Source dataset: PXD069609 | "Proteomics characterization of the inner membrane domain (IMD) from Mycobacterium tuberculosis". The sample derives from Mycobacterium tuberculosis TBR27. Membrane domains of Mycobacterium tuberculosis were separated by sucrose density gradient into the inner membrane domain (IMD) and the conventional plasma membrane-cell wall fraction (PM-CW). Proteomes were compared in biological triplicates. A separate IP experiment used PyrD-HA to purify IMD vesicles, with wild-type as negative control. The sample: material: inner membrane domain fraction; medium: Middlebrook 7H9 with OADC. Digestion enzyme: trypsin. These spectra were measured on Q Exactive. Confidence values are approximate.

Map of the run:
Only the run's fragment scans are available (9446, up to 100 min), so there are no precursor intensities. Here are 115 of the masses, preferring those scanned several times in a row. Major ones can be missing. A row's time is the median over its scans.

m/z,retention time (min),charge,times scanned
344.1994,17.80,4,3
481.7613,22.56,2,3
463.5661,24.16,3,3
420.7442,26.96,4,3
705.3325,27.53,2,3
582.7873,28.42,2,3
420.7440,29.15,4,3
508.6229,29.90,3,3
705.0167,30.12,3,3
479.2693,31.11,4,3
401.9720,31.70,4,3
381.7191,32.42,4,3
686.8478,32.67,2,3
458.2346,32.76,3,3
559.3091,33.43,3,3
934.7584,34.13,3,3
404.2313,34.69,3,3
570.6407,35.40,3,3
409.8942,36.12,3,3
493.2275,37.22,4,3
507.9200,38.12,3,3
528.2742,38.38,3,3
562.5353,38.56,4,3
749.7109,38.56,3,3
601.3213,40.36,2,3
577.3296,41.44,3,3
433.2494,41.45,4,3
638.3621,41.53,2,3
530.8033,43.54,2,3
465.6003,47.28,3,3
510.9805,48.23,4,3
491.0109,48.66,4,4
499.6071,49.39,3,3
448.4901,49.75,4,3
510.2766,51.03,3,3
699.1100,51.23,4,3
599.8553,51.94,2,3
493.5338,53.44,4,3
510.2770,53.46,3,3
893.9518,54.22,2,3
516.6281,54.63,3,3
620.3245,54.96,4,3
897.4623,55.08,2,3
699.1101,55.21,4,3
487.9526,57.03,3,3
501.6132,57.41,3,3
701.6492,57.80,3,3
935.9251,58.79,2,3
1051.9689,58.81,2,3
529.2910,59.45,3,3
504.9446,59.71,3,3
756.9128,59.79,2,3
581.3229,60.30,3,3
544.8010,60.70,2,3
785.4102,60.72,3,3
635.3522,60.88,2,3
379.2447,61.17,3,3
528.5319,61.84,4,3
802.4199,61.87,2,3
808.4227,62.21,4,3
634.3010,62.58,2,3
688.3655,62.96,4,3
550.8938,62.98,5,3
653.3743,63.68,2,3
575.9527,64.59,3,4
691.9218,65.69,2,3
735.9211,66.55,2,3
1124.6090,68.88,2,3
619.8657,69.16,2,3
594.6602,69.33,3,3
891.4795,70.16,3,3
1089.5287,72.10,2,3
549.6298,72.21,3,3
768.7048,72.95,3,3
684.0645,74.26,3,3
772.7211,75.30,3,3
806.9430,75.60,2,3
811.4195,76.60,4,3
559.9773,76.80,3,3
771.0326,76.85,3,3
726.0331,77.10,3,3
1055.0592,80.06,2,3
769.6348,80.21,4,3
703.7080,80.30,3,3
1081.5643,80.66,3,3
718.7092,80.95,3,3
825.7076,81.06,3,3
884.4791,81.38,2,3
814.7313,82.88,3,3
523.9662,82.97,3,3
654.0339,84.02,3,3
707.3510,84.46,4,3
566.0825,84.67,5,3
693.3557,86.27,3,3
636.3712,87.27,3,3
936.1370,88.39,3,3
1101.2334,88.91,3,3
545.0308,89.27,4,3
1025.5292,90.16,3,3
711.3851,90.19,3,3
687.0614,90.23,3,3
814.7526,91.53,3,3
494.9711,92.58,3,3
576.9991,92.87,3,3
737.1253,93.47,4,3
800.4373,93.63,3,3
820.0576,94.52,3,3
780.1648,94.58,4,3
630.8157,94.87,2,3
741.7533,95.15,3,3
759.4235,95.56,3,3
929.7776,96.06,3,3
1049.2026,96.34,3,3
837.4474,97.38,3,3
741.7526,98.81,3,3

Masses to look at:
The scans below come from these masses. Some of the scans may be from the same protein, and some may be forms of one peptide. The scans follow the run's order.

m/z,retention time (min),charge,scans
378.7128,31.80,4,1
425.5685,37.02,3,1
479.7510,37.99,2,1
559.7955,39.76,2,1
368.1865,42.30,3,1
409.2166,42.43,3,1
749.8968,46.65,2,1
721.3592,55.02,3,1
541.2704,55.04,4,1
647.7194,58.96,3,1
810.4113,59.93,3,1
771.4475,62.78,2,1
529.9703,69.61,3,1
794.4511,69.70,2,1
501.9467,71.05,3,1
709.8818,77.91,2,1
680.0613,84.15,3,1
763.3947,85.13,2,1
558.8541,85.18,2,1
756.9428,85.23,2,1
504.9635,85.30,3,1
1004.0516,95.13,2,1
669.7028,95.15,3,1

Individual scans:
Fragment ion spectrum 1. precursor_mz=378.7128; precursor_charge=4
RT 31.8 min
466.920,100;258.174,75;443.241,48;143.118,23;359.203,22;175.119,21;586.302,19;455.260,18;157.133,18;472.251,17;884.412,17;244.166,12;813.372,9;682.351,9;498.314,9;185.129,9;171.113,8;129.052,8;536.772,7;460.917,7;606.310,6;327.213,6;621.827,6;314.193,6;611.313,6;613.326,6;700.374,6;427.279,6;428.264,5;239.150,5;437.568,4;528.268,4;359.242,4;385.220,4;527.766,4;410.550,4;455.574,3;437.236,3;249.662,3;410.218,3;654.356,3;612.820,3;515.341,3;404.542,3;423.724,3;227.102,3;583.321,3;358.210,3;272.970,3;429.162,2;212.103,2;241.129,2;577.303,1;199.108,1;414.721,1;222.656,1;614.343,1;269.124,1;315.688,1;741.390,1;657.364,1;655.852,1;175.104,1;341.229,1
Match: LAVREPESDALRR
Estimated confidence: 0.99
Source protein: Ribonuclease VapC46 (vapC46, O50411)
What each peak is:
466.920,100 "y12³⁺";258.174,75 "y4²⁺";443.241,48 "y11³⁺";143.118,23 "int. AV-CO";359.203,22 "y6²⁺";175.119,21 "y1";586.302,19 "n/a";455.260,18 "n/a";157.133,18 "a2";472.251,17 "y8²⁺";884.412,17 "n/a";244.166,12 "n/a";813.372,9 "n/a";682.351,9 "n/a";498.314,9 "y4-NH3";185.129,9 "b2";171.113,8 "int. AV";129.052,8 "n/a";536.772,7 "y9²⁺";460.917,7 "n/a";606.310,6 "y10-NH3²⁺";327.213,6 "int. AVR";621.827,6 "n/a";314.193,6 "y2-NH3";611.313,6 "n/a";613.326,6 "n/a";700.374,6 "y6-NH3";427.279,6 "y3-NH3";428.264,5 "n/a";239.150,5 "n/a";437.568,4 "n/a";528.268,4 "y9-H2O²⁺ isotope";359.242,4 "n/a";385.220,4 "int. VRE";527.766,4 "y9-H2O²⁺";410.550,4 "y10³⁺ isotope";455.574,3 "n/a";437.236,3 "n/a";249.662,3 "y4-NH3²⁺";410.218,3 "y10³⁺";654.356,3 "n/a";612.820,3 "n/a";515.341,3 "y4";404.542,3 "n/a";423.724,3 "y7²⁺";227.102,3 "int. EP";583.321,3 "n/a";358.210,3 "n/a";272.970,3 "n/a";429.162,2 "int. PESD";212.103,2 "n/a";241.129,2 "n/a";577.303,1 "n/a";199.108,1 "int. EP-CO";414.721,1 "y7-H2O²⁺";222.656,1 "y3²⁺";614.343,1 "n/a";269.124,1 "n/a";315.688,1 "y5²⁺";741.390,1 "n/a";657.364,1 "n/a";655.852,1 "n/a";175.104,1 "n/a";341.229,1 "int. ALR"

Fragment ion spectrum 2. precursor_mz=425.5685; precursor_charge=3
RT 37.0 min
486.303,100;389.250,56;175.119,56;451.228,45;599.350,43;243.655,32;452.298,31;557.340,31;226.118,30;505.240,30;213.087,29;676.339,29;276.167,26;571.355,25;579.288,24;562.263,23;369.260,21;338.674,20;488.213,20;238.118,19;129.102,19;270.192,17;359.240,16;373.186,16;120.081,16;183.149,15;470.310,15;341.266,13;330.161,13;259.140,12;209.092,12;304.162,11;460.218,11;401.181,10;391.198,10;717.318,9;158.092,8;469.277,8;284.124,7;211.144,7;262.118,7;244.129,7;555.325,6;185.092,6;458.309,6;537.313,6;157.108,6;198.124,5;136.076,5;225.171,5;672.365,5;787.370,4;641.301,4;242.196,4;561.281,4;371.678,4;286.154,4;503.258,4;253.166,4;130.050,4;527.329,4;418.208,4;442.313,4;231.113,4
Match: RLVTEPQFER
Estimated confidence: 0.99
Source protein: Protein Rv3254 (Rv3254, O05897)
What each peak is:
486.303,100 "n/a";389.250,56 "n/a";175.119,56 "y1";451.228,45 "y3";599.350,43 "b5";243.655,32 "n/a";452.298,31 "b4-H2O";557.340,31 "n/a";226.118,30 "y3²⁺";505.240,30 "n/a";213.087,29 "n/a";676.339,29 "y5";276.167,26 "n/a";571.355,25 "a5";579.288,24 "y4";562.263,23 "y4-NH3";369.260,21 "b3";338.674,20 "y5²⁺";488.213,20 "n/a";238.118,19 "n/a";129.102,19 "n/a";270.192,17 "b2";359.240,16 "n/a";373.186,16 "int. PQF";120.081,16 "immonium F";183.149,15 "n/a";470.310,15 "b4";341.266,13 "a3";330.161,13 "y5-NH3²⁺";259.140,12 "n/a";209.092,12 "n/a";304.162,11 "y2";460.218,11 "n/a";401.181,10 "n/a";391.198,10 "n/a";717.318,9 "n/a";158.092,8 "y1-NH3";469.277,8 "n/a";284.124,7 "n/a";211.144,7 "n/a";262.118,7 "n/a";244.129,7 "n/a";555.325,6 "n/a";185.092,6 "n/a";458.309,6 "n/a";537.313,6 "n/a";157.108,6 "y1-H2O";198.124,5 "n/a";136.076,5 "n/a";225.171,5 "n/a";672.365,5 "n/a";787.370,4 "y6-H2O";641.301,4 "n/a";242.196,4 "a2";561.281,4 "y4-H2O";371.678,4 "n/a";286.154,4 "y2-H2O";503.258,4 "y8²⁺";253.166,4 "b2-NH3";130.050,4 "n/a";527.329,4 "n/a";418.208,4 "n/a";442.313,4 "a4";231.113,4 "n/a"

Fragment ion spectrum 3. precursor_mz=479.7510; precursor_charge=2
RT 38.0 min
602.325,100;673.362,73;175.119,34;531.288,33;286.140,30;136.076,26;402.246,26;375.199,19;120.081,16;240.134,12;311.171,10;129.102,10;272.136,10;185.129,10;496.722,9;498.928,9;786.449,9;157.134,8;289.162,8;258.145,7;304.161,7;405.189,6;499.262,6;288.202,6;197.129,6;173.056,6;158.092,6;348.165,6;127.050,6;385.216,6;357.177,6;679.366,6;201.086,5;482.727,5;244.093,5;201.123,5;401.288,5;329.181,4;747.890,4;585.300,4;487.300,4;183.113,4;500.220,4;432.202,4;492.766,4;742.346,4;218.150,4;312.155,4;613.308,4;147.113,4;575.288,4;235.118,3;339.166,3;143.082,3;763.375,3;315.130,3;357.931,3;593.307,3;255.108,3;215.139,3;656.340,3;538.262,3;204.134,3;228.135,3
Match: GDLAAELNR
Estimated confidence: 0.99
Source protein: Protein Rv3254 (Rv3254, O05897)
What each peak is:
602.325,100 "y5";673.362,73 "y6";175.119,34 "y1";531.288,33 "y4";286.140,30 "b3";136.076,26 "n/a";402.246,26 "y3";375.199,19 "n/a";120.081,16 "n/a";240.134,12 "n/a";311.171,10 "n/a";129.102,10 "n/a";272.136,10 "y2-NH3";185.129,10 "int. LA";496.722,9 "n/a";498.928,9 "n/a";786.449,9 "y7";157.134,8 "int. LA-CO";289.162,8 "y2";258.145,7 "a3";304.161,7 "n/a";405.189,6 "n/a";499.262,6 "n/a";288.202,6 "n/a";197.129,6 "n/a";173.056,6 "b2";158.092,6 "y1-NH3";348.165,6 "n/a";127.050,6 "n/a";385.216,6 "y3-NH3";357.177,6 "b4";679.366,6 "n/a";201.086,5 "int. AE";482.727,5 "n/a";244.093,5 "n/a";201.123,5 "n/a";401.288,5 "n/a";329.181,4 "a4";747.890,4 "n/a";585.300,4 "y5-NH3";487.300,4 "n/a";183.113,4 "n/a";500.220,4 "n/a";432.202,4 "n/a";492.766,4 "n/a";742.346,4 "n/a";218.150,4 "n/a";312.155,4 "n/a";613.308,4 "n/a";147.113,4 "n/a";575.288,4 "n/a";235.118,3 "n/a";339.166,3 "b4-H2O";143.082,3 "int. AA";763.375,3 "n/a";315.130,3 "n/a";357.931,3 "n/a";593.307,3 "n/a";255.108,3 "n/a";215.139,3 "n/a";656.340,3 "y6-NH3";538.262,3 "n/a";204.134,3 "n/a";228.135,3 "int. LN"

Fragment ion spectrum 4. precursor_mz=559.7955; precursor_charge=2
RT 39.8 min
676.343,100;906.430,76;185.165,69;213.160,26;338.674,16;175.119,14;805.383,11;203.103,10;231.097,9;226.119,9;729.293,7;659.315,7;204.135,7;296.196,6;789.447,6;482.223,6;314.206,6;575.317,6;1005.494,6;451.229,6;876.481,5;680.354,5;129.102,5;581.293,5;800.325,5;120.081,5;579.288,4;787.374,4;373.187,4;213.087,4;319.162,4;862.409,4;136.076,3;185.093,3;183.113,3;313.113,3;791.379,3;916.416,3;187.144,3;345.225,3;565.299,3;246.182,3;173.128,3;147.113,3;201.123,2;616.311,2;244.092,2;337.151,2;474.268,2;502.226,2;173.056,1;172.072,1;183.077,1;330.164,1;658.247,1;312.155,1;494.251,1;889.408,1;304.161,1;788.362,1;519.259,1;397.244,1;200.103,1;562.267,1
Against scan 2, this peptide measures about 156.11 Da lighter. Recurring here: that scan's y1, y2, y3, y4, y5 and y5²⁺. Moved by the same mass: scan 2's b3 to 213.16 (b2 here), b4 to 314.21 (b3 here).
Match: LVTEPQFER
Estimated confidence: 0.99
Source protein: Protein Rv3254 (Rv3254, O05897)
What each peak is:
676.343,100 "y5";906.430,76 "y7";185.165,69 "a2";213.160,26 "b2";338.674,16 "y5²⁺";175.119,14 "y1";805.383,11 "y6";203.103,10 "int. TE-CO";231.097,9 "int. TE";226.119,9 "int. PQ";729.293,7 "n/a";659.315,7 "y5-NH3";204.135,7 "n/a";296.196,6 "b3-H2O";789.447,6 "n/a";482.223,6 "n/a";314.206,6 "b3";575.317,6 "n/a";1005.494,6 "y8";451.229,6 "y3";876.481,5 "n/a";680.354,5 "n/a";129.102,5 "n/a";581.293,5 "n/a";800.325,5 "n/a";120.081,5 "immonium F";579.288,4 "y4";787.374,4 "y6-H2O";373.187,4 "int. PQF";213.087,4 "int. TE-H2O";319.162,4 "n/a";862.409,4 "n/a";136.076,3 "n/a";185.093,3 "n/a";183.113,3 "int. VT-H2O";313.113,3 "n/a";791.379,3 "n/a";916.416,3 "n/a";187.144,3 "n/a";345.225,3 "n/a";565.299,3 "n/a";246.182,3 "n/a";173.128,3 "int. VT-CO";147.113,3 "n/a";201.123,2 "int. VT";616.311,2 "n/a";244.092,2 "n/a";337.151,2 "n/a";474.268,2 "n/a";502.226,2 "int. EPQF";173.056,1 "n/a";172.072,1 "n/a";183.077,1 "n/a";330.164,1 "y5-NH3²⁺";658.247,1 "n/a";312.155,1 "n/a";494.251,1 "y8-H2O²⁺";889.408,1 "y7-NH3";304.161,1 "y2";788.362,1 "y6-NH3";519.259,1 "n/a";397.244,1 "n/a";200.103,1 "n/a";562.267,1 "n/a"

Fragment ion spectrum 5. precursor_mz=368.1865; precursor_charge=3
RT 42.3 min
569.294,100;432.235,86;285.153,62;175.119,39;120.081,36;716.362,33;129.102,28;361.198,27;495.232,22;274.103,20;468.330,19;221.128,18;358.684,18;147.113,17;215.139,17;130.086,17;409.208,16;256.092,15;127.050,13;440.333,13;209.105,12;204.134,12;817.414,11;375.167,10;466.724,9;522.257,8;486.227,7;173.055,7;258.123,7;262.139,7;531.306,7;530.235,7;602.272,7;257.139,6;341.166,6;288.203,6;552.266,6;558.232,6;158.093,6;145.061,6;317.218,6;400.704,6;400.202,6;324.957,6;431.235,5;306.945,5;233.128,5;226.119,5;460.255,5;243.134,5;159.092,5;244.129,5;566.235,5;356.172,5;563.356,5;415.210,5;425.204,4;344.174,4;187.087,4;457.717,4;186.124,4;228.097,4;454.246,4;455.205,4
Match: IGDTFHAWR
Estimated confidence: 0.99
Source protein: site-specific DNA-methyltransferase (adenine-specific) (hsdM, A0A654ZZN3)
What each peak is:
569.294,100 "y4";432.235,86 "y3";285.153,62 "y4²⁺";175.119,39 "y1";120.081,36 "immonium F";716.362,33 "y5";129.102,28 "n/a";361.198,27 "y2";495.232,22 "y8²⁺";274.103,20 "int. GDT";468.330,19 "n/a";221.128,18 "n/a";358.684,18 "y5²⁺";147.113,17 "n/a";215.139,17 "n/a";130.086,17 "n/a";409.208,16 "y6²⁺";256.092,15 "int. GDT-H2O";127.050,13 "n/a";440.333,13 "n/a";209.105,12 "int. HA";204.134,12 "n/a";817.414,11 "y6";375.167,10 "n/a";466.724,9 "y7²⁺";522.257,8 "n/a";486.227,7 "y8-H2O²⁺";173.055,7 "int. GD";258.123,7 "int. AW";262.139,7 "n/a";531.306,7 "n/a";530.235,7 "n/a";602.272,7 "n/a";257.139,6 "n/a";341.166,6 "n/a";288.203,6 "n/a";552.266,6 "y4-NH3";558.232,6 "n/a";158.093,6 "y1-NH3";145.061,6 "int. GD-CO";317.218,6 "n/a";400.704,6 "y6-H2O²⁺ isotope";400.202,6 "y6-H2O²⁺";324.957,6 "n/a";431.235,5 "n/a";306.945,5 "n/a";233.128,5 "n/a";226.119,5 "n/a";460.255,5 "n/a";243.134,5 "n/a";159.092,5 "immonium W";244.129,5 "n/a";566.235,5 "n/a";356.172,5 "int. FHA";563.356,5 "n/a";415.210,5 "y3-NH3";425.204,4 "n/a";344.174,4 "y2-NH3";187.087,4 "n/a";457.717,4 "y7-H2O²⁺";186.124,4 "n/a";228.097,4 "n/a";454.246,4 "n/a";455.205,4 "n/a"

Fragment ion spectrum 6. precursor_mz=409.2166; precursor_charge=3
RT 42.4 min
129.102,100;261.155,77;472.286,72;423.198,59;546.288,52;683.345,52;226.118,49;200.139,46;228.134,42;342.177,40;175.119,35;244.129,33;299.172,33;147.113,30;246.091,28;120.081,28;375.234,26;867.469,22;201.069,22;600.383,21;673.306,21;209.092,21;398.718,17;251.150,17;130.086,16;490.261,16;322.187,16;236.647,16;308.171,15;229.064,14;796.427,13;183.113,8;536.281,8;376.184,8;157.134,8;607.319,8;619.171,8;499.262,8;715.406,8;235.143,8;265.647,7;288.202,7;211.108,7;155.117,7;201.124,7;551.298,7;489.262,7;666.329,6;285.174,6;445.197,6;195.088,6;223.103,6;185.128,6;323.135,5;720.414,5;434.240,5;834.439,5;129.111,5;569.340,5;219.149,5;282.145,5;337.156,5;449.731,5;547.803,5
Match: MNLAIHGIDNK
Estimated confidence: 0.99
Source protein: site-specific DNA-methyltransferase (adenine-specific) (hsdM, A0A654ZZN3)
What each peak is:
129.102,100 "y1-H2O";261.155,77 "y2";472.286,72 "n/a";423.198,59 "int. HGID";546.288,52 "y5";683.345,52 "y6";226.118,49 "n/a";200.139,46 "n/a";228.134,42 "n/a";342.177,40 "y6²⁺";175.119,35 "n/a";244.129,33 "y2-NH3";299.172,33 "int. NLA";147.113,30 "y1";246.091,28 "b2";120.081,28 "n/a";375.234,26 "n/a";867.469,22 "y8";201.069,22 "n/a";600.383,21 "n/a";673.306,21 "n/a";209.092,21 "n/a";398.718,17 "y7²⁺";251.150,17 "n/a";130.086,16 "y1-NH3";490.261,16 "n/a";322.187,16 "int. AIH";236.647,16 "n/a";308.171,15 "int. IHG";229.064,14 "b2-NH3";796.427,13 "y7";183.113,8 "n/a";536.281,8 "n/a";376.184,8 "y3";157.134,8 "n/a";607.319,8 "n/a";619.171,8 "n/a";499.262,8 "n/a";715.406,8 "n/a";235.143,8 "n/a";265.647,7 "n/a";288.202,7 "n/a";211.108,7 "n/a";155.117,7 "n/a";201.124,7 "n/a";551.298,7 "n/a";489.262,7 "y4";666.329,6 "y6-NH3";285.174,6 "n/a";445.197,6 "n/a";195.088,6 "n/a";223.103,6 "n/a";185.128,6 "n/a";323.135,5 "n/a";720.414,5 "n/a";434.240,5 "y8²⁺";834.439,5 "n/a";129.111,5 "n/a";569.340,5 "n/a";219.149,5 "n/a";282.145,5 "n/a";337.156,5 "n/a";449.731,5 "n/a";547.803,5 "y10²⁺"

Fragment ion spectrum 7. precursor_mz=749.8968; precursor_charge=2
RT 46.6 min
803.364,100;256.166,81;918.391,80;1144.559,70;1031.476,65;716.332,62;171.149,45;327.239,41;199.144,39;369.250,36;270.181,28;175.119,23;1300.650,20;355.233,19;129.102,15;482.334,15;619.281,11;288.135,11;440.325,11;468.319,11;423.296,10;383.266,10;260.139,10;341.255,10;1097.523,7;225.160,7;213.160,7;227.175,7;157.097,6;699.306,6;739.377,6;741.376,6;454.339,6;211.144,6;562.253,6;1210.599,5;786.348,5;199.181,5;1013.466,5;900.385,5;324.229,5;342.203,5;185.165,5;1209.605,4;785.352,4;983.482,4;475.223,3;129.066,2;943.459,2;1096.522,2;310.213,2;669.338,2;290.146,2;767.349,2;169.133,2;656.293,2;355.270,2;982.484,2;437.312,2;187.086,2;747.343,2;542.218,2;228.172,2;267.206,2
Match: VVGVLLDSPGSGQDR
Estimated confidence: 0.99
Source protein: Protein Rv3254 (Rv3254, O05897)
What each peak is:
803.364,100 "y8";256.166,81 "b3";918.391,80 "y9";1144.559,70 "y11";1031.476,65 "y10";716.332,62 "y7";171.149,45 "a2";327.239,41 "a4";199.144,39 "b2";369.250,36 "int. VGVL";270.181,28 "int. GVL";175.119,23 "y1";1300.650,20 "y13";355.233,19 "b4";129.102,15 "int. VG-CO";482.334,15 "n/a";619.281,11 "y6";288.135,11 "n/a";440.325,11 "a5";468.319,11 "b5";423.296,10 "n/a";383.266,10 "int. GVLL";260.139,10 "n/a";341.255,10 "n/a";1097.523,7 "n/a";225.160,7 "n/a";213.160,7 "int. VL";227.175,7 "int. LL";157.097,6 "int. VG";699.306,6 "y7-NH3";739.377,6 "n/a";741.376,6 "prec-NH3²⁺";454.339,6 "n/a";211.144,6 "n/a";562.253,6 "y5";1210.599,5 "n/a";786.348,5 "n/a";199.181,5 "int. LL-CO";1013.466,5 "y10-H2O";900.385,5 "y9-H2O";324.229,5 "n/a";342.203,5 "int. LLD";185.165,5 "int. VL-CO";1209.605,4 "n/a";785.352,4 "y8-H2O";983.482,4 "n/a";475.223,3 "y4";129.066,2 "n/a";943.459,2 "n/a";1096.522,2 "n/a";310.213,2 "n/a";669.338,2 "n/a";290.146,2 "y2";767.349,2 "n/a";169.133,2 "n/a";656.293,2 "n/a";355.270,2 "n/a";982.484,2 "n/a";437.312,2 "n/a";187.086,2 "n/a";747.343,2 "n/a";542.218,2 "int. PGSGQD";228.172,2 "a3";267.206,2 "n/a"

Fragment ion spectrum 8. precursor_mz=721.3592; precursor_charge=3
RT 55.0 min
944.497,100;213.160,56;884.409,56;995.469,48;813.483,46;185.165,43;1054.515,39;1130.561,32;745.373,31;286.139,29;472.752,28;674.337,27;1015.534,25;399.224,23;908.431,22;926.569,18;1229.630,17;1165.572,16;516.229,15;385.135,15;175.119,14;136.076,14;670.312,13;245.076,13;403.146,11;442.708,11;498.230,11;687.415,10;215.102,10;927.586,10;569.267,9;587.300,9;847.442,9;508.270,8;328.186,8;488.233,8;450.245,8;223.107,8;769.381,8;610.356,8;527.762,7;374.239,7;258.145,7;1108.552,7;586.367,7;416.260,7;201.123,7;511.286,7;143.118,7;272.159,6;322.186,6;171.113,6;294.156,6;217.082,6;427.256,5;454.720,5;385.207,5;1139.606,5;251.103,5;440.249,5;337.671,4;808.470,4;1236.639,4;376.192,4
Match: RPAEDTVDIGISYASHQFR
Estimated confidence: 0.99
Source protein: Protein Rv3254 (Rv3254, O05897)
What each peak is:
944.497,100 "n/a";213.160,56 "n/a";884.409,56 "b8";995.469,48 "y8";813.483,46 "n/a";185.165,43 "n/a";1054.515,39 "b10";1130.561,32 "n/a";745.373,31 "y6";286.139,29 "int. DIG";472.752,28 "n/a";674.337,27 "y5";1015.534,25 "n/a";399.224,23 "int. DIGI";908.431,22 "y7";926.569,18 "n/a";1229.630,17 "n/a";1165.572,16 "y10";516.229,15 "n/a";385.135,15 "n/a";175.119,14 "y1";136.076,14 "immonium Y";670.312,13 "b6";245.076,13 "n/a";403.146,11 "n/a";442.708,11 "b8²⁺";498.230,11 "n/a";687.415,10 "n/a";215.102,10 "n/a";927.586,10 "n/a";569.267,9 "b5";587.300,9 "y4";847.442,9 "n/a";508.270,8 "n/a";328.186,8 "int. VDI";488.233,8 "n/a";450.245,8 "y3";223.107,8 "n/a";769.381,8 "b7";610.356,8 "n/a";527.762,7 "b10²⁺";374.239,7 "n/a";258.145,7 "int. GIS";1108.552,7 "y9";586.367,7 "n/a";416.260,7 "n/a";201.123,7 "n/a";511.286,7 "n/a";143.118,7 "n/a";272.159,6 "n/a";322.186,6 "y2";171.113,6 "n/a";294.156,6 "y4²⁺";217.082,6 "n/a";427.256,5 "n/a";454.720,5 "y7²⁺";385.207,5 "int. VDIG";1139.606,5 "n/a";251.103,5 "n/a";440.249,5 "n/a";337.671,4 "y5²⁺";808.470,4 "n/a";1236.639,4 "n/a";376.192,4 "b7-H2O²⁺"
Apparently also in the isolation window: VLVDAPC(cam)TGLGALR (2+, m/z 721.40): b2 213.16, y4 416.26, b4 427.26, y6 586.37, y7 687.42, y8 847.44, y9 944.50, y10 1015.53, y11 1130.56, y12 1229.63

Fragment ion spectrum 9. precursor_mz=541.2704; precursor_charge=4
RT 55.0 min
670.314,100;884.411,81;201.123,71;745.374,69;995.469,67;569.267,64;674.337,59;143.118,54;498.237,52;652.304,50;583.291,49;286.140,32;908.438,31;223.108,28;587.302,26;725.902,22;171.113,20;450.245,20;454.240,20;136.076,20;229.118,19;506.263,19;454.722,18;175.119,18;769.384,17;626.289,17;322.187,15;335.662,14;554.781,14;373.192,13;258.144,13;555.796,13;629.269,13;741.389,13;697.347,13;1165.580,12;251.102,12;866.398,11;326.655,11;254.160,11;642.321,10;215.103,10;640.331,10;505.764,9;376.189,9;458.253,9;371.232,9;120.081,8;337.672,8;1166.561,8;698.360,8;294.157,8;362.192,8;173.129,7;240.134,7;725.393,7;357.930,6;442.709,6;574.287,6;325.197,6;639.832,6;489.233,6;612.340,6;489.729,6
The same neutral mass as scan 8, at another charge and at about the same time. Recurring here: scan 8's y4²⁺, y5, y5²⁺, y6, y7, y7²⁺, y8 and y10.
Match: RPAEDTVDIGISYASHQFR
Estimated confidence: 0.99
Source protein: Protein Rv3254 (Rv3254, O05897)
What each peak is:
670.314,100 "b6";884.411,81 "b8";201.123,71 "int. TV";745.374,69 "y6";995.469,67 "y8";569.267,64 "b5";674.337,59 "y5";143.118,54 "int. IG-CO";498.237,52 "y8²⁺";652.304,50 "b6-H2O";583.291,49 "y10²⁺";286.140,32 "int. DIG";908.438,31 "y7";223.108,28 "int. SY-CO";587.302,26 "y4";725.902,22 "n/a";171.113,20 "int. IG";450.245,20 "y3";454.240,20 "b4";136.076,20 "immonium Y";229.118,19 "int. DI";506.263,19 "n/a";454.722,18 "y7²⁺";175.119,18 "y1";769.384,17 "b7";626.289,17 "n/a";322.187,15 "y2";335.662,14 "b6²⁺";554.781,14 "y9²⁺";373.192,13 "y6²⁺";258.144,13 "int. GIS";555.796,13 "n/a";629.269,13 "n/a";741.389,13 "a7";697.347,13 "y12²⁺";1165.580,12 "y10";251.102,12 "int. SY";866.398,11 "b8-H2O";326.655,11 "b6-H2O²⁺";254.160,11 "b2";642.321,10 "a6";215.103,10 "int. VD";640.331,10 "y11²⁺ isotope";505.764,9 "n/a";376.189,9 "b7-H2O²⁺";458.253,9 "n/a";371.232,9 "int. IGIS";120.081,8 "immonium F";337.672,8 "y5²⁺";1166.561,8 "n/a";698.360,8 "n/a";294.157,8 "y4²⁺";362.192,8 "n/a";173.129,7 "int. TV-CO";240.134,7 "int. GIS-H2O";725.393,7 "n/a";357.930,6 "n/a";442.709,6 "b8²⁺";574.287,6 "y10-H2O²⁺";325.197,6 "b3";639.832,6 "y11²⁺";489.233,6 "y8-H2O²⁺";612.340,6 "n/a";489.729,6 "y8-NH3²⁺"

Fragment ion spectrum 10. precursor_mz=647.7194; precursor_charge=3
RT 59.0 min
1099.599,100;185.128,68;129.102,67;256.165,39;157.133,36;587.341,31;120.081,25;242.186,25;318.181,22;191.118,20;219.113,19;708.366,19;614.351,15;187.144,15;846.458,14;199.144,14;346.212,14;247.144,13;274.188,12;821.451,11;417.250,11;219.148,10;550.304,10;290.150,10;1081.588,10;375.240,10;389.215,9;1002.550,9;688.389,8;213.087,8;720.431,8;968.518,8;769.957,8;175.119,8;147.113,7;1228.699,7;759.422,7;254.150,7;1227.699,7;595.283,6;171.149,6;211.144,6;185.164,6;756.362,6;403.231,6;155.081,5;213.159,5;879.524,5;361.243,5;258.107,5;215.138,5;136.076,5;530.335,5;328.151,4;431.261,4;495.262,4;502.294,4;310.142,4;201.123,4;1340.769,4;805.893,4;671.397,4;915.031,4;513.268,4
Match: LAAFVVLKPGVSATPETLK
Estimated confidence: 0.99
Source protein: Long-chain-fatty-acid--CoA ligase FadD13 (lcfB_4, A0A045H276)
What each peak is:
1099.599,100 "y11";185.128,68 "b2";129.102,67 "y1-H2O";256.165,39 "b3";157.133,36 "a2";587.341,31 "y5";120.081,25 "immonium F";242.186,25 "y2-H2O";318.181,22 "int. AFV";191.118,20 "int. AF-CO";219.113,19 "int. AF";708.366,19 "n/a";614.351,15 "y12²⁺";187.144,15 "int. TL-CO";846.458,14 "y8";199.144,14 "int. VV";346.212,14 "int. FVV";247.144,13 "int. FV";274.188,12 "n/a";821.451,11 "n/a";417.250,11 "int. AFVV";219.148,10 "int. FV-CO";550.304,10 "y11²⁺";290.150,10 "int. AAF";1081.588,10 "y11-H2O";375.240,10 "a4";389.215,9 "int. AAFV";1002.550,9 "y10";688.389,8 "y6";213.087,8 "n/a";720.431,8 "y14²⁺";968.518,8 "n/a";769.957,8 "y15²⁺";175.119,8 "n/a";147.113,7 "y1";1228.699,7 "y12 isotope";759.422,7 "y7";254.150,7 "int. PGV";1227.699,7 "y12";595.283,6 "n/a";171.149,6 "int. VV-CO";211.144,6 "n/a";185.164,6 "int. VL-CO";756.362,6 "n/a";403.231,6 "b4";155.081,5 "int. PG";213.159,5 "int. VL";879.524,5 "n/a";361.243,5 "y3";258.107,5 "n/a";215.138,5 "int. TL";136.076,5 "n/a";530.335,5 "n/a";328.151,4 "int. TPE";431.261,4 "n/a";495.262,4 "n/a";502.294,4 "b5";310.142,4 "int. TPE-H2O";201.123,4 "n/a";1340.769,4 "y13";805.893,4 "n/a";671.397,4 "n/a";915.031,4 "n/a";513.268,4 "int. PGVSAT"

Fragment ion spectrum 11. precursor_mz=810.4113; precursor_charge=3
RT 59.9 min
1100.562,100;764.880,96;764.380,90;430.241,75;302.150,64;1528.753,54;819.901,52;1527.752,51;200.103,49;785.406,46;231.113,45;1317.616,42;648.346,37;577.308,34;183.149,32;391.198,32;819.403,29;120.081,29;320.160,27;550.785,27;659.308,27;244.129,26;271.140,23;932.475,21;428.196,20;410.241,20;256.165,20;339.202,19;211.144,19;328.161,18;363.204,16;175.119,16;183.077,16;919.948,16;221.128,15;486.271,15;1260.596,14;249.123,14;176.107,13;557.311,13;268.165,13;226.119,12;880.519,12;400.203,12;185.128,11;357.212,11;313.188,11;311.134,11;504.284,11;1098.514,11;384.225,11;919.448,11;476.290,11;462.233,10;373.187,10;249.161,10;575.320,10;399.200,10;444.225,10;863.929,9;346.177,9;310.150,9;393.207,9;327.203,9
Match: FTAALAQAQPIGC(cam)PAFHAFPASR
Estimated confidence: 0.99
Source protein: Protein Rv3254 (Rv3254, O05897)
What each peak is:
1100.562,100 "y10";764.880,96 "y14²⁺ isotope";764.380,90 "y14²⁺";430.241,75 "y4";302.150,64 "b3-H2O";1528.753,54 "y14 isotope";819.901,52 "y15-NH3²⁺";1527.752,51 "y14";200.103,49 "int. AQ";785.406,46 "y7";231.113,45 "b2-H2O";1317.616,42 "y12";648.346,37 "y6";577.308,34 "y5";183.149,32 "int. PI-CO";391.198,32 "b4";819.403,29 "y15-H2O²⁺";120.081,29 "immonium F";320.160,27 "b3";550.785,27 "y10²⁺";659.308,27 "y12²⁺";244.129,26 "int. TAA";271.140,23 "int. AQA";932.475,21 "y8";428.196,20 "int. PIGC(cam)";410.241,20 "int. AQPI";256.165,20 "int. AAL";339.202,19 "int. QPI";211.144,19 "int. PI";328.161,18 "int. QAQ";363.204,16 "a4";175.119,16 "y1";183.077,16 "n/a";919.948,16 "y17-NH3²⁺ isotope";221.128,15 "a2";486.271,15 "b5-H2O";1260.596,14 "y11";249.123,14 "b2";176.107,13 "n/a";557.311,13 "b6-H2O";268.165,13 "int. PIG";226.119,12 "int. QP";880.519,12 "n/a";400.203,12 "n/a";185.128,11 "int. AL";357.212,11 "int. TAAL";313.188,11 "int. LAQ";311.134,11 "n/a";504.284,11 "b5";1098.514,11 "n/a";384.225,11 "int. ALAQ";919.448,11 "y17-NH3²⁺";476.290,11 "a5";462.233,10 "n/a";373.187,10 "b4-H2O";249.161,10 "n/a";575.320,10 "b6";399.200,10 "int. AQAQ";444.225,10 "n/a";863.929,9 "y16²⁺";346.177,9 "n/a";310.150,9 "n/a";393.207,9 "y7²⁺";327.203,9 "int. AALA"

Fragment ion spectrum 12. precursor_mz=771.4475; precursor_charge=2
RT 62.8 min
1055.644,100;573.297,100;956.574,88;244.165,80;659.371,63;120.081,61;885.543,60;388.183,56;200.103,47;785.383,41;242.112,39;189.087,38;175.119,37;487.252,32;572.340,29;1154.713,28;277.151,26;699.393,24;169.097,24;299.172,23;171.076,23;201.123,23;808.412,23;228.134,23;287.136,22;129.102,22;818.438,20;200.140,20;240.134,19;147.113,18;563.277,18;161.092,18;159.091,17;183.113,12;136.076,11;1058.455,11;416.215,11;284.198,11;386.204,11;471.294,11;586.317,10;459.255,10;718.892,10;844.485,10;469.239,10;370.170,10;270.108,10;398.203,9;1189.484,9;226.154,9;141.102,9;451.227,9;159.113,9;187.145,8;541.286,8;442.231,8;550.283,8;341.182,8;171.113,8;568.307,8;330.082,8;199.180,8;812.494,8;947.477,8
Match: TSAQVVALISTGGLPK
Estimated confidence: 0.99
Source protein: Cyclic pyranopterin monophosphate synthase 2 (moaC2, P9WJR7)
What each peak is:
1055.644,100 "y11";573.297,100 "n/a";956.574,88 "y10";244.165,80 "y2";659.371,63 "y7";120.081,61 "n/a";885.543,60 "y9";388.183,56 "b4";200.103,47 "int. AQ";785.383,41 "n/a";242.112,39 "b3-H2O";189.087,38 "b2";175.119,37 "n/a";487.252,32 "b5";572.340,29 "y6";1154.713,28 "y12";277.151,26 "n/a";699.393,24 "n/a";169.097,24 "n/a";299.172,23 "int. AQV";171.076,23 "b2-H2O";201.123,23 "int. IS";808.412,23 "n/a";228.134,23 "int. QV";287.136,22 "int. SAQ";129.102,22 "y1-H2O";818.438,20 "n/a";200.140,20 "int. QV-CO";240.134,19 "n/a";147.113,18 "y1";563.277,18 "n/a";161.092,18 "a2";159.091,17 "n/a";183.113,12 "int. IS-H2O";136.076,11 "n/a";1058.455,11 "n/a";416.215,11 "n/a";284.198,11 "int. VAL";386.204,11 "int. SAQV";471.294,11 "y5";586.317,10 "b6";459.255,10 "a5";718.892,10 "n/a";844.485,10 "n/a";469.239,10 "b5-H2O";370.170,10 "b4-H2O";270.108,10 "n/a";398.203,9 "n/a";1189.484,9 "n/a";226.154,9 "y2-H2O";141.102,9 "n/a";451.227,9 "n/a";159.113,9 "n/a";187.145,8 "n/a";541.286,8 "n/a";442.231,8 "n/a";550.283,8 "n/a";341.182,8 "n/a";171.113,8 "int. VA";568.307,8 "b6-H2O";330.082,8 "n/a";199.180,8 "n/a";812.494,8 "n/a";947.477,8 "n/a"

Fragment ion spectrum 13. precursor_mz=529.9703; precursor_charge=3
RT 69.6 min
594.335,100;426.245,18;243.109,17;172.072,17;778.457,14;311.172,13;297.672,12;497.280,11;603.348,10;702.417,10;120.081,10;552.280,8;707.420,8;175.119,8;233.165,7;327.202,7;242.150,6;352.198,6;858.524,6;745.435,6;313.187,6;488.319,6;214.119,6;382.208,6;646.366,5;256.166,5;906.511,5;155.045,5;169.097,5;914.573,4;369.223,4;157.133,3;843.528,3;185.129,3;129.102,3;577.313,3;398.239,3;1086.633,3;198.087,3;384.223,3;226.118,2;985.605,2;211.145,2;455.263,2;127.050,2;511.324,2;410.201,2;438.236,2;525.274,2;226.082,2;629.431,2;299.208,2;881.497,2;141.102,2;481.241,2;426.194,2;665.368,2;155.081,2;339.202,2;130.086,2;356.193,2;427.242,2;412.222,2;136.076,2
Match: GNALAAALQALPAGPPR
Estimated confidence: 0.99
Source protein: Long-chain-fatty-acid--CoA ligase FadD13 (lcfB_4, A0A045H276)
What each peak is:
594.335,100 "y6";426.245,18 "y4";243.109,17 "b3";172.072,17 "b2";778.457,14 "y8";311.172,13 "n/a";297.672,12 "y6²⁺";497.280,11 "y5";603.348,10 "n/a";702.417,10 "n/a";120.081,10 "n/a";552.280,8 "b7-NH3";707.420,8 "y7";175.119,8 "y1";233.165,7 "n/a";327.202,7 "int. ALAA";242.150,6 "int. LQ";352.198,6 "y3-NH3";858.524,6 "n/a";745.435,6 "n/a";313.187,6 "int. ALQ";488.319,6 "n/a";214.119,6 "int. AAA";382.208,6 "n/a";646.366,5 "n/a";256.166,5 "int. ALA";906.511,5 "y9";155.045,5 "b2-NH3";169.097,5 "int. PA";914.573,4 "n/a";369.223,4 "y3";157.133,3 "int. AL-CO";843.528,3 "n/a";185.129,3 "int. AL";129.102,3 "n/a";577.313,3 "y6-NH3";398.239,3 "n/a";1086.633,3 "n/a";198.087,3 "n/a";384.223,3 "int. AALQ";226.118,2 "int. PAG";985.605,2 "n/a";211.145,2 "int. LP";455.263,2 "n/a";127.050,2 "n/a";511.324,2 "n/a";410.201,2 "b5-NH3";438.236,2 "n/a";525.274,2 "n/a";226.082,2 "b3-NH3";629.431,2 "n/a";299.208,2 "n/a";881.497,2 "n/a";141.102,2 "int. PA-CO";481.241,2 "b6-NH3";426.194,2 "n/a";665.368,2 "b8-NH3";155.081,2 "int. GP";339.202,2 "int. LPAG";130.086,2 "n/a";356.193,2 "b4";427.242,2 "y4 isotope";412.222,2 "n/a";136.076,2 "n/a"

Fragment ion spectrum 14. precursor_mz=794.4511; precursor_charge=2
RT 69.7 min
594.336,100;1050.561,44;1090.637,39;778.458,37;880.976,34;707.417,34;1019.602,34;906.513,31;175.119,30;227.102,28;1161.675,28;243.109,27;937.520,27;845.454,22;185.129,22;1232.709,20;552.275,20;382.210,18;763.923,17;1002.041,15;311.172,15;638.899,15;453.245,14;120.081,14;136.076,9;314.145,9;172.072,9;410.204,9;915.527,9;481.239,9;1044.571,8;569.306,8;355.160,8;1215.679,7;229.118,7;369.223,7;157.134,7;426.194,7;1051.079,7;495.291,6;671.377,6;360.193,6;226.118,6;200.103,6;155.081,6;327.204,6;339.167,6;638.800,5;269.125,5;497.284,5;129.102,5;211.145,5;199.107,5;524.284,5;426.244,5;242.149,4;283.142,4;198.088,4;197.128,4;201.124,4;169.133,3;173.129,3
The same neutral mass as scan 13, in a different charge state and at about the same time. Shared peaks include that scan's y1, y3, y4, y5, y6, y7, y8 and y9.
Match: GNALAAALQALPAGPPR
Estimated confidence: 0.98
Source protein: Long-chain-fatty-acid--CoA ligase FadD13 (lcfB_4, A0A045H276)
What each peak is:
594.336,100 "y6";1050.561,44 "n/a";1090.637,39 "y11";778.458,37 "y8";880.976,34 "n/a";707.417,34 "y7";1019.602,34 "y10";906.513,31 "y9";175.119,30 "y1";227.102,28 "n/a";1161.675,28 "y12";243.109,27 "b3";937.520,27 "n/a";845.454,22 "n/a";185.129,22 "int. AL";1232.709,20 "y13";552.275,20 "b7-NH3";382.210,18 "n/a";763.923,17 "n/a";1002.041,15 "n/a";311.172,15 "n/a";638.899,15 "n/a";453.245,14 "n/a";120.081,14 "n/a";136.076,9 "n/a";314.145,9 "n/a";172.072,9 "b2";410.204,9 "b5-NH3";915.527,9 "n/a";481.239,9 "b6-NH3";1044.571,8 "n/a";569.306,8 "b7";355.160,8 "n/a";1215.679,7 "y13-NH3";229.118,7 "n/a";369.223,7 "y3";157.134,7 "int. AL-CO";426.194,7 "n/a";1051.079,7 "n/a";495.291,6 "n/a";671.377,6 "n/a";360.193,6 "n/a";226.118,6 "int. PAG";200.103,6 "int. QA";155.081,6 "int. GP";327.204,6 "int. ALAA";339.167,6 "b4-NH3";638.800,5 "n/a";269.125,5 "n/a";497.284,5 "y5";129.102,5 "n/a";211.145,5 "int. LP";199.107,5 "n/a";524.284,5 "n/a";426.244,5 "y4";242.149,4 "int. LQ";283.142,4 "n/a";198.088,4 "n/a";197.128,4 "n/a";201.124,4 "n/a";169.133,3 "n/a";173.129,3 "n/a"

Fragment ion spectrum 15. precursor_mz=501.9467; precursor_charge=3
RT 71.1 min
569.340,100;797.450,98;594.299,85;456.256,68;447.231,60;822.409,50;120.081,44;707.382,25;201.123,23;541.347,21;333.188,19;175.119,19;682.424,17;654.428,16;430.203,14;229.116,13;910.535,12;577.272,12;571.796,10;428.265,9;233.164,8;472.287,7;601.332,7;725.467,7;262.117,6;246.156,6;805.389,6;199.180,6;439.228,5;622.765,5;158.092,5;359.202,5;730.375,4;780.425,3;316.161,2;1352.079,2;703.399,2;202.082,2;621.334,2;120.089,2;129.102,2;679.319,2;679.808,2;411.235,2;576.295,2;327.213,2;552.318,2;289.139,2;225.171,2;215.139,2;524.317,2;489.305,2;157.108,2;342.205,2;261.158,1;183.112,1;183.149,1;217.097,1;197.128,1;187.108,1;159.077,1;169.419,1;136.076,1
Match: RLGELIDLFNSAR
Estimated confidence: 0.99
Source protein: site-specific DNA-methyltransferase (adenine-specific) (hsdM, A0A654ZZN3)
What each peak is:
569.340,100 "b5";797.450,98 "b7";594.299,85 "y5";456.256,68 "b4";447.231,60 "y4";822.409,50 "y7";120.081,44 "immonium F";707.382,25 "y6";201.123,23 "int. ID-CO";541.347,21 "a5";333.188,19 "y3";175.119,19 "y1";682.424,17 "b6";654.428,16 "a6";430.203,14 "y4-NH3";229.116,13 "int. ID";910.535,12 "b8";577.272,12 "y5-NH3";571.796,10 "n/a";428.265,9 "a4";233.164,8 "int. LF-CO";472.287,7 "n/a";601.332,7 "n/a";725.467,7 "n/a";262.117,6 "int. FN";246.156,6 "y2";805.389,6 "y7-NH3";199.180,6 "n/a";439.228,5 "b4-NH3";622.765,5 "n/a";158.092,5 "y1-NH3";359.202,5 "n/a";730.375,4 "n/a";780.425,3 "b7-NH3";316.161,2 "y3-NH3";1352.079,2 "n/a";703.399,2 "n/a";202.082,2 "int. NS";621.334,2 "b11-NH3²⁺";120.089,2 "n/a";129.102,2 "n/a";679.319,2 "n/a";679.808,2 "n/a";411.235,2 "n/a";576.295,2 "n/a";327.213,2 "b3";552.318,2 "b5-NH3";289.139,2 "y5-NH3²⁺";225.171,2 "n/a";215.139,2 "n/a";524.317,2 "n/a";489.305,2 "n/a";157.108,2 "y1-H2O";342.205,2 "int. LID";261.158,1 "int. LF";183.112,1 "n/a";183.149,1 "n/a";217.097,1 "n/a";197.128,1 "n/a";187.108,1 "n/a";159.077,1 "int. SA";169.419,1 "n/a";136.076,1 "n/a"

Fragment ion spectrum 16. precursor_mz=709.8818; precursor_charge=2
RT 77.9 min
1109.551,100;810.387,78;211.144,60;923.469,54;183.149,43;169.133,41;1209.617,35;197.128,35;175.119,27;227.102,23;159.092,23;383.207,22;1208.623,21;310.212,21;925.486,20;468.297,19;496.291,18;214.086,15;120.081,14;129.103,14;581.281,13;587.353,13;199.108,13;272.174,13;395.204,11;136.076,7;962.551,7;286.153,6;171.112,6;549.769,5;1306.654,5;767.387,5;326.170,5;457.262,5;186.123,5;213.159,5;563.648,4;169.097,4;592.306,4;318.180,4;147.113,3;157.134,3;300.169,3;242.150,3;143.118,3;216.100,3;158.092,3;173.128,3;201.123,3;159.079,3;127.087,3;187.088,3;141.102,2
Match: LPVWLTQWGYR
Estimated confidence: 0.99
Source protein: Protein Rv3254 (Rv3254, O05897)
What each peak is:
1109.551,100 "y8";810.387,78 "y6";211.144,60 "b2";923.469,54 "y7";183.149,43 "a2";169.133,41 "int. PV-CO";1209.617,35 "n/a";197.128,35 "int. PV";175.119,27 "y1";227.102,23 "n/a";159.092,23 "immonium W";383.207,22 "int. PVW";1208.623,21 "y9";310.212,21 "b3";925.486,20 "n/a";468.297,19 "a4";496.291,18 "b4";214.086,15 "n/a";120.081,14 "n/a";129.103,14 "n/a";581.281,13 "y4";587.353,13 "n/a";199.108,13 "n/a";272.174,13 "int. WL-CO";395.204,11 "y3";136.076,7 "immonium Y";962.551,7 "n/a";286.153,6 "int. VW";171.112,6 "n/a";549.769,5 "n/a";1306.654,5 "n/a";767.387,5 "n/a";326.170,5 "n/a";457.262,5 "n/a";186.123,5 "n/a";213.159,5 "n/a";563.648,4 "n/a";169.097,4 "n/a";592.306,4 "n/a";318.180,4 "n/a";147.113,3 "n/a";157.134,3 "n/a";300.169,3 "int. WL";242.150,3 "n/a";143.118,3 "n/a";216.100,3 "n/a";158.092,3 "y1-NH3";173.128,3 "n/a";201.123,3 "n/a";159.079,3 "n/a";127.087,3 "n/a";187.088,3 "n/a";141.102,2 "n/a"

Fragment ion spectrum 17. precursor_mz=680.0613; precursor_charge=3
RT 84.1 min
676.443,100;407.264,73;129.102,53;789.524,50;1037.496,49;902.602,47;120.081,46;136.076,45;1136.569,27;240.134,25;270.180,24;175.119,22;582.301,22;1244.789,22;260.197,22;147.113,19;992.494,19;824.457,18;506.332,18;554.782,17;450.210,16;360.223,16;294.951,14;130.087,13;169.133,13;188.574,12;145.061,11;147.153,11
Match: GSLSASQYKDVILGLVFLK
Estimated confidence: 0.90
Source protein: site-specific DNA-methyltransferase (adenine-specific) (hsdM, A0A654ZZN3)
What each peak is:
676.443,100 "y6";407.264,73 "y3";129.102,53 "y1-H2O";789.524,50 "y7";1037.496,49 "b10";902.602,47 "y8";120.081,46 "immonium F";136.076,45 "immonium Y";1136.569,27 "b11";240.134,25 "b3-H2O";270.180,24 "int. GLV";175.119,22 "n/a";582.301,22 "n/a";1244.789,22 "y11";260.197,22 "y2";147.113,19 "y1";992.494,19 "n/a";824.457,18 "n/a";506.332,18 "y4";554.782,17 "n/a";450.210,16 "n/a";360.223,16 "int. LVF";294.951,14 "n/a";130.087,13 "y1-NH3";169.133,13 "n/a";188.574,12 "n/a";145.061,11 "b2";147.153,11 "n/a"

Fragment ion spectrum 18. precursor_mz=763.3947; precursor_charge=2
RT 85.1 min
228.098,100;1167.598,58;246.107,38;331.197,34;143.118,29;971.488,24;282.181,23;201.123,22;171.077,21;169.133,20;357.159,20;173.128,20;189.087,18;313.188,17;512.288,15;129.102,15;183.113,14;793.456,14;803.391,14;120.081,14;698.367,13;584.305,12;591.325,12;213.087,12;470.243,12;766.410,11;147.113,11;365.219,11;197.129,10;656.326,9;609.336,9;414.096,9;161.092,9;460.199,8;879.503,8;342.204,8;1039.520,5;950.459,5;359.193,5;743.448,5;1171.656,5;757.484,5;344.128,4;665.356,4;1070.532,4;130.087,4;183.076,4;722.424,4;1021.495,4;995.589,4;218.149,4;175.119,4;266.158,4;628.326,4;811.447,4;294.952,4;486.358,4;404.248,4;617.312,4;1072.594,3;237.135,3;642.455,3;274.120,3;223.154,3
Match: STGIPVC(cam)LWFFAK
Estimated confidence: 0.99
Source protein: site-specific DNA-methyltransferase (adenine-specific) (hsdM, A0A654ZZN3)
What each peak is:
228.098,100 "b3-H2O";1167.598,58 "y9";246.107,38 "b3";331.197,34 "a4";143.118,29 "n/a";971.488,24 "y7";282.181,23 "n/a";201.123,22 "y2-NH3";171.077,21 "b2-H2O";169.133,20 "int. PV-CO";357.159,20 "int. PVC(cam)";173.128,20 "n/a";189.087,18 "b2";313.188,17 "n/a";512.288,15 "y4";129.102,15 "y1-H2O";183.113,14 "n/a";793.456,14 "n/a";803.391,14 "int. PVC(cam)LWF";120.081,14 "immonium F";698.367,13 "y5";584.305,12 "y9²⁺";591.325,12 "n/a";213.087,12 "n/a";470.243,12 "int. IPVC(cam)";766.410,11 "n/a";147.113,11 "y1";365.219,11 "y3";197.129,10 "int. PV";656.326,9 "int. PVC(cam)LW";609.336,9 "n/a";414.096,9 "n/a";161.092,9 "a2";460.199,8 "int. C(cam)LW";879.503,8 "n/a";342.204,8 "n/a";1039.520,5 "n/a";950.459,5 "n/a";359.193,5 "b4";743.448,5 "n/a";1171.656,5 "n/a";757.484,5 "n/a";344.128,4 "n/a";665.356,4 "n/a";1070.532,4 "n/a";130.087,4 "y1-NH3";183.076,4 "n/a";722.424,4 "n/a";1021.495,4 "n/a";995.589,4 "n/a";218.149,4 "y2";175.119,4 "n/a";266.158,4 "n/a";628.326,4 "n/a";811.447,4 "y6";294.952,4 "n/a";486.358,4 "n/a";404.248,4 "n/a";617.312,4 "n/a";1072.594,3 "n/a";237.135,3 "n/a";642.455,3 "n/a";274.120,3 "int. C(cam)L";223.154,3 "n/a"

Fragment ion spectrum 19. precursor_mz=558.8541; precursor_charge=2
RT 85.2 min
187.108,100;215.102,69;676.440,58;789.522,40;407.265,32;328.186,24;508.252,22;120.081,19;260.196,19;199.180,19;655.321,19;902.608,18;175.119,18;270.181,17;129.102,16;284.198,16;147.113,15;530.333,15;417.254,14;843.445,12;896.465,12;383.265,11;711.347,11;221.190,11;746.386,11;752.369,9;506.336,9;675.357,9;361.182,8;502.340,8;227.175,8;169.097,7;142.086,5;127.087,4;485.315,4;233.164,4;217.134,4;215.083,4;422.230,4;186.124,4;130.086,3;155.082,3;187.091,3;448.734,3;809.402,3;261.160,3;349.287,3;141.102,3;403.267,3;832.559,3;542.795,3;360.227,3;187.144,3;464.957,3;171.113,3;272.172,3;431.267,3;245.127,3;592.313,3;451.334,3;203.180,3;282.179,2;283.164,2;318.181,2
Relative to scan 17, this peptide measures about 921.47 Da lighter. Shared peaks include that scan's y1, y2, y3, y4, y6, y7 and y8. Shifted by that mass: that scan's b11 to 215.10 (b2 here).
Match: DVILGLVFLK
Estimated confidence: 0.99
Source protein: site-specific DNA-methyltransferase (adenine-specific) (hsdM, A0A654ZZN3)
What each peak is:
187.108,100 "a2";215.102,69 "b2";676.440,58 "y6";789.522,40 "y7";407.265,32 "y3";328.186,24 "b3";508.252,22 "n/a";120.081,19 "immonium F";260.196,19 "y2";199.180,19 "int. IL-CO";655.321,19 "n/a";902.608,18 "y8";175.119,18 "n/a";270.181,17 "int. GLV";129.102,16 "y1-H2O";284.198,16 "int. ILG";147.113,15 "y1";530.333,15 "n/a";417.254,14 "int. GLVF";843.445,12 "n/a";896.465,12 "n/a";383.265,11 "int. VILG";711.347,11 "n/a";221.190,11 "n/a";746.386,11 "n/a";752.369,9 "n/a";506.336,9 "y4";675.357,9 "n/a";361.182,8 "n/a";502.340,8 "n/a";227.175,8 "int. IL";169.097,7 "n/a";142.086,5 "n/a";127.087,4 "n/a";485.315,4 "n/a";233.164,4 "int. FL-CO";217.134,4 "n/a";215.083,4 "n/a";422.230,4 "n/a";186.124,4 "n/a";130.086,3 "y1-NH3";155.082,3 "n/a";187.091,3 "n/a";448.734,3 "n/a";809.402,3 "n/a";261.160,3 "int. FL";349.287,3 "n/a";141.102,3 "n/a";403.267,3 "n/a";832.559,3 "n/a";542.795,3 "n/a";360.227,3 "int. LVF";187.144,3 "n/a";464.957,3 "n/a";171.113,3 "int. LG";272.172,3 "n/a";431.267,3 "n/a";245.127,3 "n/a";592.313,3 "n/a";451.334,3 "n/a";203.180,3 "n/a";282.179,2 "n/a";283.164,2 "n/a";318.181,2 "n/a"

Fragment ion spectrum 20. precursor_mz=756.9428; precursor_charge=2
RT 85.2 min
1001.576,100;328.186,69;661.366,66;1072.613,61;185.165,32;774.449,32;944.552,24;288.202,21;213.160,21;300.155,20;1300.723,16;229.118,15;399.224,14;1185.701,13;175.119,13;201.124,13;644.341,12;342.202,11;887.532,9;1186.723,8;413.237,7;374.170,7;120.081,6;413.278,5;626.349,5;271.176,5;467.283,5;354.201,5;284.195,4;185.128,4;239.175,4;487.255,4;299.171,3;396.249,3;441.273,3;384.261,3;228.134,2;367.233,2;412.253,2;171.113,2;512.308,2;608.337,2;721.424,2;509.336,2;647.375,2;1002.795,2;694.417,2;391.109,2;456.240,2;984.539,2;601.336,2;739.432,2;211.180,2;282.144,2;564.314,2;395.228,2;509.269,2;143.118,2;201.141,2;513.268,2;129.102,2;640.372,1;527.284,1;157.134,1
Match: VLDLAGGLLPFELR
Estimated confidence: 0.99
Source protein: Ribonuclease VapC46 (vapC46, O50411)
What each peak is:
1001.576,100 "y9";328.186,69 "b3";661.366,66 "y5";1072.613,61 "y10";185.165,32 "a2";774.449,32 "y6";944.552,24 "y8";288.202,21 "y2";213.160,21 "b2";300.155,20 "int. DLA";1300.723,16 "y12";229.118,15 "int. LD";399.224,14 "n/a";1185.701,13 "y11";175.119,13 "y1";201.124,13 "int. LD-CO";644.341,12 "y5-NH3";342.202,11 "int. LDL";887.532,9 "y7";1186.723,8 "y11 isotope";413.237,7 "int. LDLA";374.170,7 "int. PFE";120.081,6 "immonium F";413.278,5 "a4";626.349,5 "b7";271.176,5 "y2-NH3";467.283,5 "n/a";354.201,5 "n/a";284.195,4 "int. GLL";185.128,4 "int. LA";239.175,4 "n/a";487.255,4 "int. LPFE";299.171,3 "int. LAGG";396.249,3 "n/a";441.273,3 "b4";384.261,3 "n/a";228.134,2 "int. GGL";367.233,2 "n/a";412.253,2 "n/a";171.113,2 "int. GL";512.308,2 "b5";608.337,2 "b7-H2O";721.424,2 "b8-H2O";509.336,2 "n/a";647.375,2 "n/a";1002.795,2 "n/a";694.417,2 "n/a";391.109,2 "n/a";456.240,2 "n/a";984.539,2 "n/a";601.336,2 "n/a";739.432,2 "b8";211.180,2 "n/a";282.144,2 "n/a";564.314,2 "y4";395.228,2 "n/a";509.269,2 "n/a";143.118,2 "int. GL-CO";201.141,2 "n/a";513.268,2 "n/a";129.102,2 "n/a";640.372,1 "n/a";527.284,1 "n/a";157.134,1 "int. LA-CO"

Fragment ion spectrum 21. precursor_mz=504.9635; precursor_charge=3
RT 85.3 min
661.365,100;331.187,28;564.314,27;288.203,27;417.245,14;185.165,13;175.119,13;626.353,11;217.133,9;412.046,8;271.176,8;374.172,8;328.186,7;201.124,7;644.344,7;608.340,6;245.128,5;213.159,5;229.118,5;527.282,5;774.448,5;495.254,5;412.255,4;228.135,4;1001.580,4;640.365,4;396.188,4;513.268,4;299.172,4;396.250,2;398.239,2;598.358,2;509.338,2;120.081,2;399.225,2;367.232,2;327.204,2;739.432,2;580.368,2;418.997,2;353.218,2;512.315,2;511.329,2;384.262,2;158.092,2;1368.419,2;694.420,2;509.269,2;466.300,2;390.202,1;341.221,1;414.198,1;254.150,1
Same neutral mass as scan 20, in a different charge state and at about the same time. The peaks in common include scan 20's b7, b8, y1, y2, y4, y5, y6 and y9.
Match: VLDLAGGLLPFELR
Estimated confidence: 0.99
Source protein: Ribonuclease VapC46 (vapC46, O50411)
What each peak is:
661.365,100 "y5";331.187,28 "y5²⁺";564.314,27 "y4";288.203,27 "y2";417.245,14 "y3";185.165,13 "a2";175.119,13 "y1";626.353,11 "b7";217.133,9 "int. PF-CO";412.046,8 "n/a";271.176,8 "y2-NH3";374.172,8 "int. PFE";328.186,7 "b3";201.124,7 "int. LD-CO";644.344,7 "y5-NH3";608.340,6 "b7-H2O";245.128,5 "int. PF";213.159,5 "b2";229.118,5 "int. LD";527.282,5 "n/a";774.448,5 "y6";495.254,5 "n/a";412.255,4 "n/a";228.135,4 "int. GGL";1001.580,4 "y9";640.365,4 "n/a";396.188,4 "n/a";513.268,4 "n/a";299.172,4 "int. LAGG";396.250,2 "n/a";398.239,2 "n/a";598.358,2 "a7";509.338,2 "n/a";120.081,2 "immonium F";399.225,2 "n/a";367.232,2 "n/a";327.204,2 "n/a";739.432,2 "b8";580.368,2 "n/a";418.997,2 "n/a";353.218,2 "n/a";512.315,2 "n/a";511.329,2 "n/a";384.262,2 "n/a";158.092,2 "y1-NH3";1368.419,2 "n/a";694.420,2 "n/a";509.269,2 "n/a";466.300,2 "n/a";390.202,1 "int. FEL";341.221,1 "int. GGLL";414.198,1 "n/a";254.150,1 "n/a"

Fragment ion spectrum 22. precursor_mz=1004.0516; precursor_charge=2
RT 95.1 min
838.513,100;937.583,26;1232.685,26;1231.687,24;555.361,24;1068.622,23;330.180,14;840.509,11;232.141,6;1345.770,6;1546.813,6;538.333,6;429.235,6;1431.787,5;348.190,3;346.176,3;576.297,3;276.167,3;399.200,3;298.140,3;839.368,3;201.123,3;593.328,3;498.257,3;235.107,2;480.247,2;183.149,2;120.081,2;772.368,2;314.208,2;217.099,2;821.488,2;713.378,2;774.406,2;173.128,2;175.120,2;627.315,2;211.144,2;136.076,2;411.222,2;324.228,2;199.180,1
Match: FSLLDSLYMVPSVPIIGR
Estimated confidence: 0.99
Source protein: Protein Rv3254 (Rv3254, O05897)
What each peak is:
838.513,100 "y8";937.583,26 "y9";1232.685,26 "y11 isotope";1231.687,24 "y11";555.361,24 "y5";1068.622,23 "y10";330.180,14 "b3-H2O";840.509,11 "n/a";232.141,6 "y2";1345.770,6 "n/a";1546.813,6 "y14";538.333,6 "y5-NH3";429.235,6 "int. SLLD";1431.787,5 "y13";348.190,3 "b3";346.176,3 "n/a";576.297,3 "b5";276.167,3 "n/a";399.200,3 "n/a";298.140,3 "n/a";839.368,3 "n/a";201.123,3 "int. SL";593.328,3 "n/a";498.257,3 "n/a";235.107,2 "b2";480.247,2 "n/a";183.149,2 "int. PI-CO";120.081,2 "immonium F";772.368,2 "n/a";314.208,2 "int. SLL";217.099,2 "b2-H2O";821.488,2 "y8-NH3";713.378,2 "n/a";774.406,2 "n/a";173.128,2 "int. SL-CO";175.120,2 "y1";627.315,2 "n/a";211.144,2 "int. PI";136.076,2 "immonium Y";411.222,2 "n/a";324.228,2 "int. PII";199.180,1 "n/a"

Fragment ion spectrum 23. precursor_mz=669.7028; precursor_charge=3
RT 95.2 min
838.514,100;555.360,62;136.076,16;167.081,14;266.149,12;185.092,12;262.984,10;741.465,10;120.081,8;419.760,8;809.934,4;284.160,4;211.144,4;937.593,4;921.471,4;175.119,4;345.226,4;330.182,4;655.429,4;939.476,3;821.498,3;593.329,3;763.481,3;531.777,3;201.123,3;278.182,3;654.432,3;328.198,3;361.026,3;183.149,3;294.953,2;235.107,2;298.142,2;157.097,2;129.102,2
The same neutral mass as scan 22, at another charge and at about the same time. Recurring here: that scan's b2, y1, y5, y8 and y9.
Match: FSLLDSLYMVPSVPIIGR
Estimated confidence: 0.99
Source protein: Protein Rv3254 (Rv3254, O05897)
What each peak is:
838.514,100 "y8";555.360,62 "y5";136.076,16 "immonium Y";167.081,14 "int. PS-H2O";266.149,12 "int. VPS-H2O";185.092,12 "int. PS";262.984,10 "n/a";741.465,10 "y7";120.081,8 "immonium F";419.760,8 "y8²⁺";809.934,4 "n/a";284.160,4 "int. VPS";211.144,4 "int. PI";937.593,4 "y9";921.471,4 "b8-H2O";175.119,4 "y1";345.226,4 "y3";330.182,4 "b3-H2O";655.429,4 "n/a";939.476,3 "b8";821.498,3 "y8-NH3";593.329,3 "n/a";763.481,3 "n/a";531.777,3 "n/a";201.123,3 "int. SL";278.182,3 "y5²⁺";654.432,3 "y6";328.198,3 "y3-NH3";361.026,3 "n/a";183.149,3 "int. PI-CO";294.953,2 "n/a";235.107,2 "b2";298.142,2 "n/a";157.097,2 "int. PS-CO";129.102,2 "n/a"

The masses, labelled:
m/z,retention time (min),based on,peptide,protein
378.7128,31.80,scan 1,LAVREPESDALRR,vapC46
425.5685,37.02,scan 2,RLVTEPQFER,Rv3254
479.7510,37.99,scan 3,GDLAAELNR,Rv3254
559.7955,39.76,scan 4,LVTEPQFER,Rv3254
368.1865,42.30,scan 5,IGDTFHAWR,hsdM
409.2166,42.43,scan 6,MNLAIHGIDNK,hsdM
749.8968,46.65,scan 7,VVGVLLDSPGSGQDR,Rv3254
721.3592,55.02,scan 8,RPAEDTVDIGISYASHQFR,Rv3254
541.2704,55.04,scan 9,RPAEDTVDIGISYASHQFR,Rv3254
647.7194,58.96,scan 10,LAAFVVLKPGVSATPETLK,Long-chain-fatty-acid--CoA ligase FadD13 (A0A045H276)
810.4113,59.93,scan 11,FTAALAQAQPIGC(cam)PAFHAFPASR,Rv3254
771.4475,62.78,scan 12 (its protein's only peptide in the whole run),TSAQVVALISTGGLPK,moaC2 (rests on one peptide)
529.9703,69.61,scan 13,GNALAAALQALPAGPPR,Long-chain-fatty-acid--CoA ligase FadD13 (A0A045H276)
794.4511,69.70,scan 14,GNALAAALQALPAGPPR,Long-chain-fatty-acid--CoA ligase FadD13 (A0A045H276)
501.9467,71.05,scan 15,RLGELIDLFNSAR,hsdM
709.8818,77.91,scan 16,LPVWLTQWGYR,Rv3254
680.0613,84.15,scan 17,GSLSASQYKDVILGLVFLK,hsdM
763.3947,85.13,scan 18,STGIPVC(cam)LWFFAK,hsdM
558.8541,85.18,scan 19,DVILGLVFLK,hsdM
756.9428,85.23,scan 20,VLDLAGGLLPFELR,vapC46
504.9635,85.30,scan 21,VLDLAGGLLPFELR,vapC46
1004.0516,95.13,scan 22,FSLLDSLYMVPSVPIIGR,Rv3254
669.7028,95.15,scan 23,FSLLDSLYMVPSVPIIGR,Rv3254

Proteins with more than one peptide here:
- Scans 1, 20 and 21: 2 peptides of Ribonuclease VapC46 (vapC46, O50411). These scans cover residues 14-26 and 75-88 of its 130 residues.
- Scans 2, 3, 4, 7, 8, 9, 11, 16, 22 and 23: 8 peptides of Protein Rv3254 (Rv3254, O05897). These scans cover residues 144-153, 158-172, 193-222, 286-308, 363-371 and 431-448 of its 474 residues.
- Scans 5, 6, 15, 17, 18 and 19: 6 peptides of site-specific DNA-methyltransferase (adenine-specific) (hsdM, A0A654ZZN3). These scans cover residues 31-49, 156-168, 269-279, 392-404 and 447-455 of its 540 residues.
- Scans 10, 13 and 14: 2 peptides of Long-chain-fatty-acid--CoA ligase FadD13 (lcfB_4, A0A045H276). These scans cover residues 74-90 and 476-494 of its 535 residues.